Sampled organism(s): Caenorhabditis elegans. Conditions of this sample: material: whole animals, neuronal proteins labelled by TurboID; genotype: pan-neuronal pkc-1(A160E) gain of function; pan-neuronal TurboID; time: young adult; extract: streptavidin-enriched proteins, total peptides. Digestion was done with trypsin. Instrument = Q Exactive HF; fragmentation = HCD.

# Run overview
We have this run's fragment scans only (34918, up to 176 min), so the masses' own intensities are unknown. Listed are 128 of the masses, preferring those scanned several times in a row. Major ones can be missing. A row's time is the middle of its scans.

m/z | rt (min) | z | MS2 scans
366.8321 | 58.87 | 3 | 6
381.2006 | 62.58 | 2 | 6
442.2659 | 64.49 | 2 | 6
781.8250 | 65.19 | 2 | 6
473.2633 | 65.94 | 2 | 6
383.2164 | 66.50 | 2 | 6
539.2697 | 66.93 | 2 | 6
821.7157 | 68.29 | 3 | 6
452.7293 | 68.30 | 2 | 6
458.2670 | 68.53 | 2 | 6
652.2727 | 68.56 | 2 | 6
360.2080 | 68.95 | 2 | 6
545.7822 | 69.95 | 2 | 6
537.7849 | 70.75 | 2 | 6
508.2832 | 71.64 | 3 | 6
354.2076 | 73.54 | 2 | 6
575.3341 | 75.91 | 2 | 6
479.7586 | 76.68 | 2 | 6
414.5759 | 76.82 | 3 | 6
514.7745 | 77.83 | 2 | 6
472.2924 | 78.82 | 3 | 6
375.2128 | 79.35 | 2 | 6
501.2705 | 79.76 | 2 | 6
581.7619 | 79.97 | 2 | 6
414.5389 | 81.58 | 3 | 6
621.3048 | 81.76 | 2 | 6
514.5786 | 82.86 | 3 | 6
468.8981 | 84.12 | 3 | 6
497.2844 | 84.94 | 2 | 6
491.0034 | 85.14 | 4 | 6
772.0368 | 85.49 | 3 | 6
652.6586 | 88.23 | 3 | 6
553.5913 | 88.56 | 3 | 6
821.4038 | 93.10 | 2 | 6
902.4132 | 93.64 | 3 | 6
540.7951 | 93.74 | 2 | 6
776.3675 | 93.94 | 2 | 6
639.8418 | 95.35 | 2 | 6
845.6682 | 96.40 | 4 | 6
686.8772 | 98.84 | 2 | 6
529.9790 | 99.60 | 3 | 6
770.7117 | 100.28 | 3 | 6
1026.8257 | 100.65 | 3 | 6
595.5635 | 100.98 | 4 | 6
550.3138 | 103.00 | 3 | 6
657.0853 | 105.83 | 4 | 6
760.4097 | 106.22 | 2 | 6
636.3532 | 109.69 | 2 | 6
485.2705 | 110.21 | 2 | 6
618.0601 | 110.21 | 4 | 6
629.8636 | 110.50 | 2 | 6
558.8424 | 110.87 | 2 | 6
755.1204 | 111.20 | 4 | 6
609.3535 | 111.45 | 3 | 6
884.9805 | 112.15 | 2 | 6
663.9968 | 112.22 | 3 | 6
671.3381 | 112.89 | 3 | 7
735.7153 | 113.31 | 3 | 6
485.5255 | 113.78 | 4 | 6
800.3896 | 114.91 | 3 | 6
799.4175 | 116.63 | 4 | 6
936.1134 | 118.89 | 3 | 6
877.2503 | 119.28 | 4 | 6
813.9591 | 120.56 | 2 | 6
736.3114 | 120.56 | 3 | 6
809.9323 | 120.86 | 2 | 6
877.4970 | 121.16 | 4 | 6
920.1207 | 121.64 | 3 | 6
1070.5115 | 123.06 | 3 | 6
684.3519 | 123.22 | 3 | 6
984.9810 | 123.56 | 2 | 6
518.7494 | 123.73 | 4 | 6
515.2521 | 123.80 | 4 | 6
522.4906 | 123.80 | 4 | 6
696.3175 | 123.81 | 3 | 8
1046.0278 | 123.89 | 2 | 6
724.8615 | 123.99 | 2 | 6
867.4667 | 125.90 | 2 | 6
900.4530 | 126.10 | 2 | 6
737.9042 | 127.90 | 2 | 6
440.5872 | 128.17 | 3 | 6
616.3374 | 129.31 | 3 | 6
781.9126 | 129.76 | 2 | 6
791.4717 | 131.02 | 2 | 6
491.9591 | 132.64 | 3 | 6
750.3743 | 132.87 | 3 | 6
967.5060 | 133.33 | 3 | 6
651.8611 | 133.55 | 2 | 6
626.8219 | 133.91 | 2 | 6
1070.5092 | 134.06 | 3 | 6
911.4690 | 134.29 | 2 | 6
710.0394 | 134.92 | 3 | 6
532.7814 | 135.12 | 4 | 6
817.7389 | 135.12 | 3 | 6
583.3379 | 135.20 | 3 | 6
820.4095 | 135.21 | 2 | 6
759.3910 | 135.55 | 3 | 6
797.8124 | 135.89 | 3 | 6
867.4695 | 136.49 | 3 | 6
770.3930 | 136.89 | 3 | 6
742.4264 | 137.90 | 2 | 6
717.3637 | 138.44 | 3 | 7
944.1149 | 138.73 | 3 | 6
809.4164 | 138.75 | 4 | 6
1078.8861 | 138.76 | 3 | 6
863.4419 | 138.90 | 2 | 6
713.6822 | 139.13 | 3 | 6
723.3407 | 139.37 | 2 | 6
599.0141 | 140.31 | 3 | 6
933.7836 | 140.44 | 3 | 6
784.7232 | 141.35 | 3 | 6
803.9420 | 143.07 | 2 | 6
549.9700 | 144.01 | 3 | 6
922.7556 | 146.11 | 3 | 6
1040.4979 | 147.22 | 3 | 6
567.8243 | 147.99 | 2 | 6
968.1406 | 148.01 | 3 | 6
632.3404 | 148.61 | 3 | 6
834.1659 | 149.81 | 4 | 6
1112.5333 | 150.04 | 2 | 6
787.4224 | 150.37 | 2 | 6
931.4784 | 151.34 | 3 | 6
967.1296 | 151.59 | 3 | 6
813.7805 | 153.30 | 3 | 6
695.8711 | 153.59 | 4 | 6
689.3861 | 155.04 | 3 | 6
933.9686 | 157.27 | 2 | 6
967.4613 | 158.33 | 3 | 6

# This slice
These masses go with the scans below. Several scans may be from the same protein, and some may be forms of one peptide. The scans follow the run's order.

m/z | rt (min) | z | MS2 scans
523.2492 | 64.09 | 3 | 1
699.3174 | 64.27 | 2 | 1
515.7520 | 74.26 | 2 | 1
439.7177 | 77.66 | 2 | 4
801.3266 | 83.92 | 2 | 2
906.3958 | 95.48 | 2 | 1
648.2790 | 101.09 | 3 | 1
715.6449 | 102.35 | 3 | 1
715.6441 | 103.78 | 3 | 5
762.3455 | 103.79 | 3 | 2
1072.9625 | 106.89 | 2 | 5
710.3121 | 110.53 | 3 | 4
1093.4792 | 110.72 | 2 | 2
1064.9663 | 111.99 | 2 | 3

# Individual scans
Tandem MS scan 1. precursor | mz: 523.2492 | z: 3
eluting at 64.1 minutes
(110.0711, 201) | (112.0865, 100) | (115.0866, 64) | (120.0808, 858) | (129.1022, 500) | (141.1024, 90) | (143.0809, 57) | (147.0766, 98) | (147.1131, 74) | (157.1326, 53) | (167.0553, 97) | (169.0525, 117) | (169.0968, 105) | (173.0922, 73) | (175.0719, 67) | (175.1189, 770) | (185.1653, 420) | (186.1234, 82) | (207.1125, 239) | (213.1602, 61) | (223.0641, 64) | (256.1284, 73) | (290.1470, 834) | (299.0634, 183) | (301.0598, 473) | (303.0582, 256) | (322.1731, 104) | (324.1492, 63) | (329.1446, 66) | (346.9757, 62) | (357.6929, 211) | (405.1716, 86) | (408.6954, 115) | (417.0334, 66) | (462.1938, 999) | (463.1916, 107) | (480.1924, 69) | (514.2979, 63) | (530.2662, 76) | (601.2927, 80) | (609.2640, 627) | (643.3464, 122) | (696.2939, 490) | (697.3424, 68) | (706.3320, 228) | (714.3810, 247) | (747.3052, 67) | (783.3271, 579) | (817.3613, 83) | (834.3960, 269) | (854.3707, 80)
Top candidate: (cam)-LSKQEAASSFGDDR
Certainty: 60%
Other contenders: LSK(cam)QEAASSFGDDR (10%); anything else (30%)
From: Propionyl-CoA carboxylase alpha chain, mitochondrial (pcca-1, Q19842), if the peptide is right
Labelled peaks, taking the likeliest candidate: y4 (462.1938), immonium F (120.0808), y2 (290.1470), y1 (175.1189), y5 (609.2640), y7 (783.3271), y6 (696.2939), b6 (714.3810), b6^2+ (357.6929), b5 (643.3464), b5^2+ (322.1731), immonium R-17 (112.0865), internal-SS-28 (147.0766), y3 (405.1716), y8 (854.3707), internal-SS (175.0719), internal-QEA (329.1446), internal-AA-28 (115.0866), b4 (514.2979), internal-AA (143.0809)

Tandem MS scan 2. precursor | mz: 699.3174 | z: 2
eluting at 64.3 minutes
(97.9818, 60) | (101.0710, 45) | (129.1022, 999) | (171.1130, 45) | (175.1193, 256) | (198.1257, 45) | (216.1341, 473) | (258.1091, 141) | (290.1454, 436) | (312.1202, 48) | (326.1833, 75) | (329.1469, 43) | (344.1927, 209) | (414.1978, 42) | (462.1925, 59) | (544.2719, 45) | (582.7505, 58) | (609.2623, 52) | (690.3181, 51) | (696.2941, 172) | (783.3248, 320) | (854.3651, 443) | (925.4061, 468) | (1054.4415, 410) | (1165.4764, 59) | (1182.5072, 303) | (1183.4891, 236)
Top candidate: SKQEAASSFGDDR
Certainty: 99%
From: Propionyl-CoA carboxylase alpha chain, mitochondrial (pcca-1, Q19842)
Labelled peaks: b2 (216.1341), y9 (925.4061), y8 (854.3651), y2 (290.1454), y10 (1054.4415), y7 (783.3248), y11 (1182.5072), y1 (175.1193), b3 (344.1927), y6 (696.2941), internal-QE (258.1091), b3-18 (326.1833), y11-17 (1165.4764), y4 (462.1925), y11-18^2+ (582.7505), y5 (609.2623), prec-18^2+ (690.3181), immonium Q (101.0710), b2-18 (198.1257), b5 (544.2719), internal-QEA (329.1469)

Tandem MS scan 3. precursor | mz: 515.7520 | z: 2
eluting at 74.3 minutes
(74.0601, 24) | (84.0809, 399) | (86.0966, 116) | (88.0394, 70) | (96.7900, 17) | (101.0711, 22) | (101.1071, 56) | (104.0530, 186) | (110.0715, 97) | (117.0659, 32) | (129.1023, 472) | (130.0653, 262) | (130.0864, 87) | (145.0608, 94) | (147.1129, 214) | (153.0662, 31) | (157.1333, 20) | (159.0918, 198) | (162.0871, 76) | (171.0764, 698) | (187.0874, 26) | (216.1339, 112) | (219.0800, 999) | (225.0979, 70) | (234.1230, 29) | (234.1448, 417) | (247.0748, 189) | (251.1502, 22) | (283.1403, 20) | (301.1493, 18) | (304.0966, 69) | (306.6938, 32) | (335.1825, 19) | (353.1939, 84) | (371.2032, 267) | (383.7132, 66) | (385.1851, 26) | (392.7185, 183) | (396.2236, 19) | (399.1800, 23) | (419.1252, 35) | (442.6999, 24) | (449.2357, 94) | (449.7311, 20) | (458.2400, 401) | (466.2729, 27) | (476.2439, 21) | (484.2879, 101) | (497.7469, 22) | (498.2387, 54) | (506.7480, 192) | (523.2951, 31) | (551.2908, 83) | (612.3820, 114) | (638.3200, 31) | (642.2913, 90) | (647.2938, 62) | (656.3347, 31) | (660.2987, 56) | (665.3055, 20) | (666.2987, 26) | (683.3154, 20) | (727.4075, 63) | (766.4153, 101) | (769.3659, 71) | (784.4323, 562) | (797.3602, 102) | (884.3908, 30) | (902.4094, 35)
Top candidate: DMGDKIHSK
Certainty: 99%
From: Propionyl-CoA carboxylase alpha chain, mitochondrial (pcca-1, Q19842)
Labelled peaks: a2 (219.0800), y7 (784.4323), y1-18 (129.1023), y2 (234.1448), y8^2+ (458.2400), immonium K-17 (84.0809), y3 (371.2032), y1 (147.1129), prec-18^2+ (506.7480), b2 (247.0748), immonium M (104.0530), y7^2+ (392.7185), immonium L/I (86.0966), y5 (612.3820), y2-18 (216.1339), b7 (797.3602), y4 (484.2879), y7-18 (766.4153), immonium H (110.0715), y8-18^2+ (449.2357), b6-18 (642.2913), y1-17 (130.0864), y3-18 (353.1939), a7 (769.3659), internal-HS (225.0979), a1 (88.0394), b3 (304.0966), y7-18^2+ (383.7132), y6 (727.4075), immonium K (101.1071), b6 (660.2987), b4 (419.1252), y5^2+ (306.6938), b8 (884.3908), y4-18 (466.2729), b8^2+ (442.6999), b7^2+ (399.1800), internal-IH (251.1502), y8-17^2+ (449.7311), internal-GDK (301.1493)

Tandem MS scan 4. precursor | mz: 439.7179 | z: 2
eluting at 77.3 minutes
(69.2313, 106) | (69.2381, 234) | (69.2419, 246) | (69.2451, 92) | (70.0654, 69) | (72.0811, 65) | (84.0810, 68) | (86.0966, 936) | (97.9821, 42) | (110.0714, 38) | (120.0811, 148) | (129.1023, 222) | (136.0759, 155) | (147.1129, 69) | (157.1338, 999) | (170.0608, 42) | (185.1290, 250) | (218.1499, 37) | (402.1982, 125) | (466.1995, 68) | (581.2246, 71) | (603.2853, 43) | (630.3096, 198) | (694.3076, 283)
Top candidate: AILDM(ox)GDK
Certainty: 99%
From: Propionyl-CoA carboxylase alpha chain, mitochondrial (pcca-1, Q19842)
Labelled peaks: a2 (157.1338), immonium L/I (86.0966), y6 (694.3076), b2 (185.1290), y1-18 (129.1023), y6-64 (630.3096), y4-64 (402.1982), y5 (581.2246), y1 (147.1129), y4 (466.1995), immonium K-17 (84.0810)

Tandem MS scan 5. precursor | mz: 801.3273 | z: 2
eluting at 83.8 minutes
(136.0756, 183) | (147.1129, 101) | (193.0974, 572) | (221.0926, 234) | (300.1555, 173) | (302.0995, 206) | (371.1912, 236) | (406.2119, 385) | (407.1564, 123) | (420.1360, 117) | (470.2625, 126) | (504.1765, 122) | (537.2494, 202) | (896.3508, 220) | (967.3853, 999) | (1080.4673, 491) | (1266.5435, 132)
Top candidate: GYDGEIADEDMC(cam)VK
Certainty: 99%
From: Propionyl-CoA carboxylase alpha chain, mitochondrial (pcca-1, Q19842)
Labelled peaks: y8 (967.3853), a2 (193.0974), y9 (1080.4673), y3 (406.2119), internal-GEIA (371.1912), b2 (221.0926), y7 (896.3508), internal-DGE (302.0995), y4 (537.2494), immonium Y (136.0756), internal-GEI (300.1555), y11 (1266.5435), b5-18 (504.1765), y1 (147.1129)

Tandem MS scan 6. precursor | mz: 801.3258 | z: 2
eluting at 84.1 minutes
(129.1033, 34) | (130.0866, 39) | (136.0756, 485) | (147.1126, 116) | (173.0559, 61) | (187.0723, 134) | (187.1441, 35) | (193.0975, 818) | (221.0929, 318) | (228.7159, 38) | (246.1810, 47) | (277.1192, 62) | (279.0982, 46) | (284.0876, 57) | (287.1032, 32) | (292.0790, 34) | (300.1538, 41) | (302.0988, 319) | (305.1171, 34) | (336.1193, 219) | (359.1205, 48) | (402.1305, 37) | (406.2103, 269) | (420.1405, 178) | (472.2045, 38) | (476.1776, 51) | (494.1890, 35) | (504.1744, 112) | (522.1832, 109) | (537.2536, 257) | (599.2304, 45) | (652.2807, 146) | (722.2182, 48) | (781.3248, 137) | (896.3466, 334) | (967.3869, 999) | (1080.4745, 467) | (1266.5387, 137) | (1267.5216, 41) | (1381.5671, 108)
Same precursor as scan 5 and at about the same time. Recurring here: that scan's b2, y1, y3, y4, y7, y8, y9 and y11.
Top candidate: GYDGEIADEDMC(cam)VK
Certainty: 99%
From: Propionyl-CoA carboxylase alpha chain, mitochondrial (pcca-1, Q19842)
Labelled peaks: y8 (967.3869), a2 (193.0975), immonium Y (136.0756), y9 (1080.4745), y7 (896.3466), internal-DGE (302.0988), b2 (221.0929), y3 (406.2103), y4 (537.2536), b3 (336.1193), y5 (652.2807), y11 (1266.5387), y6 (781.3248), internal-GE (187.0723), y1 (147.1126), b5-18 (504.1744), b5 (522.1832), y12 (1381.5671), internal-DG (173.0559), internal-DGE-18 (284.0876), y2 (246.1810), internal-YD (279.0982), internal-GEI (300.1538), y1-17 (130.0866), a5 (494.1890), y1-18 (129.1033), internal-MC(cam) (292.0790)

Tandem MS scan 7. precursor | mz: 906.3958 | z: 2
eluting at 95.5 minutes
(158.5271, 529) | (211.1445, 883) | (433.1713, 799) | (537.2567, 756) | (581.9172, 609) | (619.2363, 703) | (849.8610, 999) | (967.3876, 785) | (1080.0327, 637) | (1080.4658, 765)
Compared with scan 5, the neutral mass is about 210.14 Da heavier. Shared peaks include scan 5's y4, y8 and y9.
Top candidate: IPGYDGEIADEDMC(cam)VK
Certainty: 90%
From: Propionyl-CoA carboxylase alpha chain, mitochondrial (pcca-1, Q19842)
Labelled peaks: y15^2+ (849.8610), b2 (211.1445), internal-PGYD (433.1713), y8 (967.3876), y9 (1080.4658), y4 (537.2567), internal-PGYDGE (619.2363)

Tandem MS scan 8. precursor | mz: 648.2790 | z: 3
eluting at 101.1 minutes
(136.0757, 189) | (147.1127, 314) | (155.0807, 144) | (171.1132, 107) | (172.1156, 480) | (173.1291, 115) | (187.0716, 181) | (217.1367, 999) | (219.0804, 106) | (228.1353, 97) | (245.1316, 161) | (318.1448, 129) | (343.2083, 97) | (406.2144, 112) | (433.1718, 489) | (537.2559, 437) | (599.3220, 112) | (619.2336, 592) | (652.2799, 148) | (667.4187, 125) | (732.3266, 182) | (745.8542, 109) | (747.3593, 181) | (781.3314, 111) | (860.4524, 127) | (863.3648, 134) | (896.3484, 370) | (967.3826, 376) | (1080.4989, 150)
Compared with scan 5, the neutral mass is about 341.18 Da heavier. The peaks in common include scan 5's y1, y3, y4, y7 and y8.
Top candidate: MIPGYDGEIADEDMC(cam)VK
Certainty: 99%
From: Propionyl-CoA carboxylase alpha chain, mitochondrial (pcca-1, Q19842)
Labelled peaks: a2 (217.1367), internal-PGYDGE (619.2336), internal-PGYD (433.1718), y4 (537.2559), y8 (967.3826), y7 (896.3484), y1 (147.1127), immonium Y (136.0757), internal-GE (187.0716), b2 (245.1316), y5 (652.2799), internal-PG (155.0807), b8 (863.3648), internal-PGY (318.1448), y3 (406.2144), y6 (781.3314)

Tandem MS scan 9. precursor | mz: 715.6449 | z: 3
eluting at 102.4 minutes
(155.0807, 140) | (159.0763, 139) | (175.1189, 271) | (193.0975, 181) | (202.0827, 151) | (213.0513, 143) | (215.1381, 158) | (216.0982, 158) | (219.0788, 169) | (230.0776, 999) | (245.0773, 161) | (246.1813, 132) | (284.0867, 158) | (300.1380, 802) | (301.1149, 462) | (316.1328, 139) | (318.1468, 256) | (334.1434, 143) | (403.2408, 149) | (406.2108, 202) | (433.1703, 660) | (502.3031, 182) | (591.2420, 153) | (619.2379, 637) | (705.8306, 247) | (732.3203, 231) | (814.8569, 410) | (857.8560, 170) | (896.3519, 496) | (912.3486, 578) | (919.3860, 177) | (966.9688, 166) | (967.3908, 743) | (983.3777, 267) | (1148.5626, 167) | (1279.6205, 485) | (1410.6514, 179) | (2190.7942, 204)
Top candidate: VSMIPGYDGEIADEDM(ox)C(cam)VK
Certainty: 50%
Other contenders: VSM(ox)IPGYDGEIADEDMC(cam)VK (35%); anything else (15%)
From: Propionyl-CoA carboxylase alpha chain, mitochondrial (pcca-1, Q19842)
Labelled peaks, taking the likeliest candidate: b3-18 (300.1380), internal-PGYD (433.1703), internal-PGYDGE (619.2379), y7 (912.3486), y8 (983.3777), b3 (318.1468), y3 (406.2108), y8-64 (919.3860), y15^2+ (857.8560), y2 (246.1813)

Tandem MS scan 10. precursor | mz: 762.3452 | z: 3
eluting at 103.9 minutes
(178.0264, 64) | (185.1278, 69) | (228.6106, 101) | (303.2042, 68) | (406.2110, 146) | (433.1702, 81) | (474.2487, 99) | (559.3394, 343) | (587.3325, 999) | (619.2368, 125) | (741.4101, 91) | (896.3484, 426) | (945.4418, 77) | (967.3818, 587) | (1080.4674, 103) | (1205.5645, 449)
Against scan 8, the neutral mass is about 342.20 Da heavier. Shared peaks include that scan's y3, y7 and y8. Moved by the same mass: scan 8's b2 to 587.3325 (b5 here), b8 to 1205.5645 (b11 here).
Top candidate: RVSMIPGYDGEIADEDMC(cam)VK
Certainty: 90%
From: Propionyl-CoA carboxylase alpha chain, mitochondrial (pcca-1, Q19842)
Labelled peaks: b5 (587.3325), y8 (967.3818), b11 (1205.5645), y7 (896.3484), a5 (559.3394), y3 (406.2110), internal-PGYDGE (619.2368), y9 (1080.4674), b4 (474.2487), b7 (741.4101), internal-PGYD (433.1702), internal-IA (185.1278)

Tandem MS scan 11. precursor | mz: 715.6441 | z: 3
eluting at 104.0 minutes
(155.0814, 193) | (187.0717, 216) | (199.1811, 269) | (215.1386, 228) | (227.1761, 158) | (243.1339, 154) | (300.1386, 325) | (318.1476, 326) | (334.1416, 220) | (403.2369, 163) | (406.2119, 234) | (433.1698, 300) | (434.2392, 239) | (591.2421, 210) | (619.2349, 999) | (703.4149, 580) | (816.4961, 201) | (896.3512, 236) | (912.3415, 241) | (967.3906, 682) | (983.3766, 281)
Top candidate: VSMIPGYDGEIADEDM(ox)C(cam)VK
Certainty: 40%
Other contenders: VSM(ox)IPGYDGEIADEDMC(cam)VK (20%); anything else (40%)
From: Propionyl-CoA carboxylase alpha chain, mitochondrial (pcca-1, Q19842), if the peptide is right
Labelled peaks, taking the likeliest candidate: internal-PGYDGE (619.2349), b3 (318.1476), b3-18 (300.1386), internal-PGYD (433.1698), y8 (983.3766), y7 (912.3415), y3 (406.2119)

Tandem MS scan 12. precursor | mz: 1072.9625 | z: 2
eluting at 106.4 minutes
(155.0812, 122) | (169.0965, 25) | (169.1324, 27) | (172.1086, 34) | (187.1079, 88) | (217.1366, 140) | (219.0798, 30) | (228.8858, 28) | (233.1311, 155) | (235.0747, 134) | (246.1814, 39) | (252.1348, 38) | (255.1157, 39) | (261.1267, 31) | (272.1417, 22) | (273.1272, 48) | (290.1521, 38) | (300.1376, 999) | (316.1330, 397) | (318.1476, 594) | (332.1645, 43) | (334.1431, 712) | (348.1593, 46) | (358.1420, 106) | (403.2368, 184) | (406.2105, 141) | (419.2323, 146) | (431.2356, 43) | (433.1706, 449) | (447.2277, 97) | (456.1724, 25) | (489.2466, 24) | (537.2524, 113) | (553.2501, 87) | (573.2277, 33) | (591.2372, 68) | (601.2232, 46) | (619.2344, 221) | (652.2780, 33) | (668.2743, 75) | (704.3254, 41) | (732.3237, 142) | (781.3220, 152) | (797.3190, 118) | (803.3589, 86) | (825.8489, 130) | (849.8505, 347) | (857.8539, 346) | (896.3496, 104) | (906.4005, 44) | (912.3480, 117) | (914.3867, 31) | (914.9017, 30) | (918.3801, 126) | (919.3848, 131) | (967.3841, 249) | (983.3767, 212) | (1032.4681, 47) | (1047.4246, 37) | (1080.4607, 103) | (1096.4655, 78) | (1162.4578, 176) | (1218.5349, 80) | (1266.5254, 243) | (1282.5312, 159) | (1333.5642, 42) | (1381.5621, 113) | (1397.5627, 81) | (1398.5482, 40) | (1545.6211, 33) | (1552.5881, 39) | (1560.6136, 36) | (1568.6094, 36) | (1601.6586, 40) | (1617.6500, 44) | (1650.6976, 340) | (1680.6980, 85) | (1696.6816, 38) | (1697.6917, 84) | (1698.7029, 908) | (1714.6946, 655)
Top candidate: VSMIPGYDGEIADEDM(ox)C(cam)VK
Certainty: 95%
From: Propionyl-CoA carboxylase alpha chain, mitochondrial (pcca-1, Q19842)
Labelled peaks: b3-18 (300.1376), y15 (1714.6946), b3 (318.1476), internal-PGYD (433.1706), y15^2+ (857.8539), y15-64 (1650.6976), internal-PGYDGE (619.2344), y8 (983.3767), a4 (403.2368), y11 (1282.5312), y3 (406.2105), y8-64 (919.3848), y15-64^2+ (825.8489), y6 (797.3190), y7 (912.3480), b2 (187.1079), y4 (553.2501), y15-17 (1697.6917), y12 (1397.5627), y11-64 (1218.5349), y9 (1096.4655), y5 (668.2743), y9-64 (1032.4681), y14 (1617.6500), b4 (431.2356), internal-SMI (332.1645), y12-64 (1333.5642), y2 (246.1814), y15-18 (1696.6816), a3 (290.1521), y13 (1560.6136), y16^2+ (914.3867), b2-18 (169.0965), y4-64 (489.2466)

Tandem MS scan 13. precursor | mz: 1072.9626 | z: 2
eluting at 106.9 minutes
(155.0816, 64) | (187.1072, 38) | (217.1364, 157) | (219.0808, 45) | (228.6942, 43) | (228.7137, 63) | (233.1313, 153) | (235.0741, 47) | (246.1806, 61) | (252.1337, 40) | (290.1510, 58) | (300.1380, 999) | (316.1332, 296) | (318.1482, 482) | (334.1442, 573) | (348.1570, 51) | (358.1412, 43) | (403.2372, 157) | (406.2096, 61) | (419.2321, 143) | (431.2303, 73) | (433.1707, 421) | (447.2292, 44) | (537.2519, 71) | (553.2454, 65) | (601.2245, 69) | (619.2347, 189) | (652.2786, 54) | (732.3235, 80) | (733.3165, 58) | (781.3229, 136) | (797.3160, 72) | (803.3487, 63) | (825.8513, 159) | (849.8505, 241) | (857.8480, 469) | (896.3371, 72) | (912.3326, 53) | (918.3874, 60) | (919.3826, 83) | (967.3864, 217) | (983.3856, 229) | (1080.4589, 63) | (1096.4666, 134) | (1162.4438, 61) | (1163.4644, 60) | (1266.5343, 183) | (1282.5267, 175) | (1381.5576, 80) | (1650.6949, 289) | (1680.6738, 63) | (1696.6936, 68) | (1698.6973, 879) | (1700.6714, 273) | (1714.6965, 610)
The same precursor as scan 12. A modification may sit on another residue here, which would move the fragments between the two sites. Shared peaks include scan 12's b2, y2 and y3.
Top candidate: VSM(ox)IPGYDGEIADEDMC(cam)VK
Certainty: 90%
Other contenders: VSMIP(ox)GYDGEIADEDMC(cam)VK (5%)
From: Propionyl-CoA carboxylase alpha chain, mitochondrial (pcca-1, Q19842)
Labelled peaks, taking the likeliest candidate: y15 (1698.6973), b3 (334.1442), internal-PGYD (433.1707), b3-18 (316.1332), y15^2+ (849.8505), y8 (967.3864), internal-PGYDGE (619.2347), y11 (1266.5343), a4 (419.2321), y6 (781.3229), y12 (1381.5576), internal-IPGY (431.2303), y4 (537.2519), y9 (1080.4589), y15-18 (1680.6738), y2 (246.1806), y3 (406.2096), y5 (652.2786), internal-SM(ox)I (348.1570), b4 (447.2292), b2 (187.1072)

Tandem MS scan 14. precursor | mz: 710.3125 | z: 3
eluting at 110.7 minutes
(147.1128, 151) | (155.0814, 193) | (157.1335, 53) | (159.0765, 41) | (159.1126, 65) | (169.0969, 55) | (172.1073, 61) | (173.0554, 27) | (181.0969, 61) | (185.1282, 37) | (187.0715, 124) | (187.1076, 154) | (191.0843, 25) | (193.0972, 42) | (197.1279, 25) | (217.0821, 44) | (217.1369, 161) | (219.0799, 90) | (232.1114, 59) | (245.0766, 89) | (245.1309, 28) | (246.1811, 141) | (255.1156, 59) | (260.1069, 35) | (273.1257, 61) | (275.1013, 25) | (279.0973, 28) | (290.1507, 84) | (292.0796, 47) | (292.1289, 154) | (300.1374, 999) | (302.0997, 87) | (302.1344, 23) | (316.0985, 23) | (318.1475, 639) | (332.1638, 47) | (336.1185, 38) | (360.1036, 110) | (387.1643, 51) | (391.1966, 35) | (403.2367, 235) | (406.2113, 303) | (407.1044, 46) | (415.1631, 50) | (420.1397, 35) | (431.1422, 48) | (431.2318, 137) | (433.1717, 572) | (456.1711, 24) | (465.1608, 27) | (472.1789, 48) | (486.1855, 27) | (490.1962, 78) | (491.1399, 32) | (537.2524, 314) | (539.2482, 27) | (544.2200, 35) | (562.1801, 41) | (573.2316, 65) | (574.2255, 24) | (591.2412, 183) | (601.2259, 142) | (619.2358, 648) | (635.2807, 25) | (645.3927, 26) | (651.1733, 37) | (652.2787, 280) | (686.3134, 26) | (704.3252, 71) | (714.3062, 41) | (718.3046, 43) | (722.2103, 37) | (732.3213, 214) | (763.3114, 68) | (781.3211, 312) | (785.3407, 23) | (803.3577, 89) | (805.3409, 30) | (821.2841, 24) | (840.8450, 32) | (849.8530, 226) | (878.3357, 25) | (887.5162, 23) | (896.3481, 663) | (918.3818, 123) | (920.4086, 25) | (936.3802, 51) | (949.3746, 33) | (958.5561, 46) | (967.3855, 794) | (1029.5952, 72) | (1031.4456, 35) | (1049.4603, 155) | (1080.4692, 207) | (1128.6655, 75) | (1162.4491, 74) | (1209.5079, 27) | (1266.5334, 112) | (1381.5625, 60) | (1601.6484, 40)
Compared with scan 12, the neutral mass is about 15.99 Da lighter. Recurring here: that scan's b2, b3, b4, y2 and y3. Moved by the same mass: that scan's y4 to 537.2524, y5 to 652.2787, y6 to 781.3211, y7 to 896.3481, y8 to 967.3855.
Top candidate: VSMIPGYDGEIADEDMC(cam)VK
Certainty: 99%
From: Propionyl-CoA carboxylase alpha chain, mitochondrial (pcca-1, Q19842)
Labelled peaks: b3-18 (300.1374), y8 (967.3855), y7 (896.3481), internal-PGYDGE (619.2358), b3 (318.1475), internal-PGYD (433.1717), y4 (537.2524), y6 (781.3211), y3 (406.2113), y5 (652.2787), a4 (403.2367), y15^2+ (849.8530), y9 (1080.4692), internal-PG (155.0814), internal-MI-28 (217.1369), b10 (1049.4603), b2 (187.1076), y1 (147.1128), y2 (246.1811), b4 (431.2318), internal-GE (187.0715), y11 (1266.5334), internal-DED (360.1036), internal-SM (219.0799), internal-DE (245.0766), internal-DGE (302.0997), a3 (290.1507), internal-PGYDG (490.1962), y6-18 (763.3114), a2 (159.1126), y12 (1381.5625), internal-C(cam)V-28 (232.1114), b2-18 (169.0969), internal-IA-28 (157.1335), internal-ADED (431.1422), internal-MC(cam) (292.0796), internal-SMI (332.1638), internal-DMC(cam) (407.1044), internal-DE-28 (217.0821), internal-GE-28 (159.0765), y14 (1601.6484), internal-GYD (336.1185), internal-IA (185.1282), b10-18 (1031.4456), internal-C(cam)V (260.1069), y8-18 (949.3746), y15-18^2+ (840.8450), internal-MI (245.1309), internal-YD (279.0973), internal-DG (173.0554), internal-YDGE (465.1608), y10 (1209.5079), internal-SM-28 (191.0843), y7-18 (878.3357)

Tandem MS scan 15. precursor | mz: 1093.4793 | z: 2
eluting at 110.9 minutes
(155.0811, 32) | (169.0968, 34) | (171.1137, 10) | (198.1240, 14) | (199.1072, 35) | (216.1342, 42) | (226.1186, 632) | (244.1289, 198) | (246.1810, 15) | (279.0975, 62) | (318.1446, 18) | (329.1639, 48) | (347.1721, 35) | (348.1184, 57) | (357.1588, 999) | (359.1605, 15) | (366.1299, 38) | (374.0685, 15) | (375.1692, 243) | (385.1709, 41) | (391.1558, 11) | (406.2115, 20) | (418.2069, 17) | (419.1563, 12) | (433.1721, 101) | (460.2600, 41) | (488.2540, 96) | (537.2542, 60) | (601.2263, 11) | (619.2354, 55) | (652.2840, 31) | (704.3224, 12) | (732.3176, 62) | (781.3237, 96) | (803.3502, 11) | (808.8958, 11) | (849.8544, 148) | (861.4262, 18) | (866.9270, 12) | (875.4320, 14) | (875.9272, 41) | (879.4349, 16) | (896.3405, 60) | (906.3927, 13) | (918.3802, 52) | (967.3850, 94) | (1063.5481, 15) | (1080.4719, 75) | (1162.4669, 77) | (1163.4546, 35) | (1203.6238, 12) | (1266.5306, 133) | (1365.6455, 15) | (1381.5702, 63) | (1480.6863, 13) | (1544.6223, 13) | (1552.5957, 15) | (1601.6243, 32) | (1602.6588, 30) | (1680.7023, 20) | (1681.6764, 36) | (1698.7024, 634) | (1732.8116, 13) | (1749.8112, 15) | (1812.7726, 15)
Compared with scan 14, the neutral mass is about 57.03 Da heavier. Recurring here: that scan's y6, y7, y8, y9, y11, y12, y14 and y15^2+. Moved by the same mass: that scan's b2 to 244.1289, b3 to 375.1692, b4 to 488.2540.
Top candidate: (cam)-VSMIPGYDGEIADEDMC(cam)VK
Certainty: 70%
Other contenders: anything else (30%)
From: Propionyl-CoA carboxylase alpha chain, mitochondrial (pcca-1, Q19842), if the peptide is right
Labelled peaks: b3-18 (357.1588), y15 (1698.7024), b2-18 (226.1186), b3 (375.1692), b2 (244.1289), y15^2+ (849.8544), y11 (1266.5306), internal-PGYD (433.1721), y6 (781.3237), b4 (488.2540), y8 (967.3850), y9 (1080.4719), y12 (1381.5702), internal-YD (279.0975), y4 (537.2542), y7 (896.3405), internal-PGYDGE (619.2354), a2 (216.1342), a4 (460.2600), y15-17 (1681.6764), a3 (347.1721), internal-PG (155.0811), y14 (1601.6243), y5 (652.2840), y3 (406.2115), y15-18 (1680.7023), internal-PGY (318.1446), y2 (246.1810), y13 (1544.6223), y16^2+ (906.3927)

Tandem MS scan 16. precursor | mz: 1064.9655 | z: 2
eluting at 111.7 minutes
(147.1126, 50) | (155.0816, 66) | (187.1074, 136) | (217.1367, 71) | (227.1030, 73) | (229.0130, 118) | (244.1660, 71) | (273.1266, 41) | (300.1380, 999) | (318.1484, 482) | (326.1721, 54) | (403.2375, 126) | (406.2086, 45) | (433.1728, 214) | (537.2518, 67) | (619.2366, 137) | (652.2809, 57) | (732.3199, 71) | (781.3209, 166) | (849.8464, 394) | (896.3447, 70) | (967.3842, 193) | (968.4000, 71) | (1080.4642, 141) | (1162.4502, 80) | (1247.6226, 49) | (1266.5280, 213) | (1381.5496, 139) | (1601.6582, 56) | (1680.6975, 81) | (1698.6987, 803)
Same neutral mass as scan 14, in a different charge state. Recurring here: that scan's y6, y7, y8, y9, y11, y12, y14 and y15^2+.
Top candidate: VSMIPGYDGEIADEDMC(cam)VK
Certainty: 99%
From: Propionyl-CoA carboxylase alpha chain, mitochondrial (pcca-1, Q19842)
Labelled peaks: b3-18 (300.1380), y15 (1698.6987), b3 (318.1484), y15^2+ (849.8464), internal-PGYD (433.1728), y11 (1266.5280), y8 (967.3842), y6 (781.3209), y9 (1080.4642), y12 (1381.5496), internal-PGYDGE (619.2366), b2 (187.1074), y15-18 (1680.6975), y7 (896.3447), y4 (537.2518), internal-PG (155.0816), y5 (652.2809), y14 (1601.6582), y1 (147.1126), y3 (406.2086)

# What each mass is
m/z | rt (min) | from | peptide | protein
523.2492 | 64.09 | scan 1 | (cam)-LSKQEAASSFGDDR (uncertain) | pcca-1, if the peptide is right
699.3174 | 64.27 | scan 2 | SKQEAASSFGDDR | pcca-1
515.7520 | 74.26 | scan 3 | DMGDKIHSK | pcca-1
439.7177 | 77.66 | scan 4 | AILDM(ox)GDK | pcca-1
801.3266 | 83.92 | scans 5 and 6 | GYDGEIADEDMC(cam)VK | pcca-1
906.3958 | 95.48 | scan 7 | IPGYDGEIADEDMC(cam)VK | pcca-1
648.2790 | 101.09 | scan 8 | MIPGYDGEIADEDMC(cam)VK | pcca-1
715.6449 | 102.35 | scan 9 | VSMIPGYDGEIADEDM(ox)C(cam)VK (site uncertain) | pcca-1
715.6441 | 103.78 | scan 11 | VSMIPGYDGEIADEDM(ox)C(cam)VK (only a guess) | pcca-1, if the peptide is right
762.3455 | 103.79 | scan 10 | RVSMIPGYDGEIADEDMC(cam)VK | pcca-1
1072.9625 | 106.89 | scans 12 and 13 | VSMIPGYDGEIADEDM(ox)C(cam)VK | pcca-1
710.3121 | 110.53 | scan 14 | VSMIPGYDGEIADEDMC(cam)VK | pcca-1
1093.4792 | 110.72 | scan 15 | (cam)-VSMIPGYDGEIADEDMC(cam)VK (uncertain) | pcca-1, if the peptide is right
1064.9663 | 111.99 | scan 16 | VSMIPGYDGEIADEDMC(cam)VK | pcca-1

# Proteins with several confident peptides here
- Scans 2, 3, 4, 5, 6, 7, 8, 9, 10, 12, 13, 14 and 16: 8 peptides of Propionyl-CoA carboxylase alpha chain, mitochondrial (pcca-1, Q19842). These scans cover residues 156-167, 174-193 and 231-243 of its 724 residues. Scans 1, 11 and 15 may belong here too.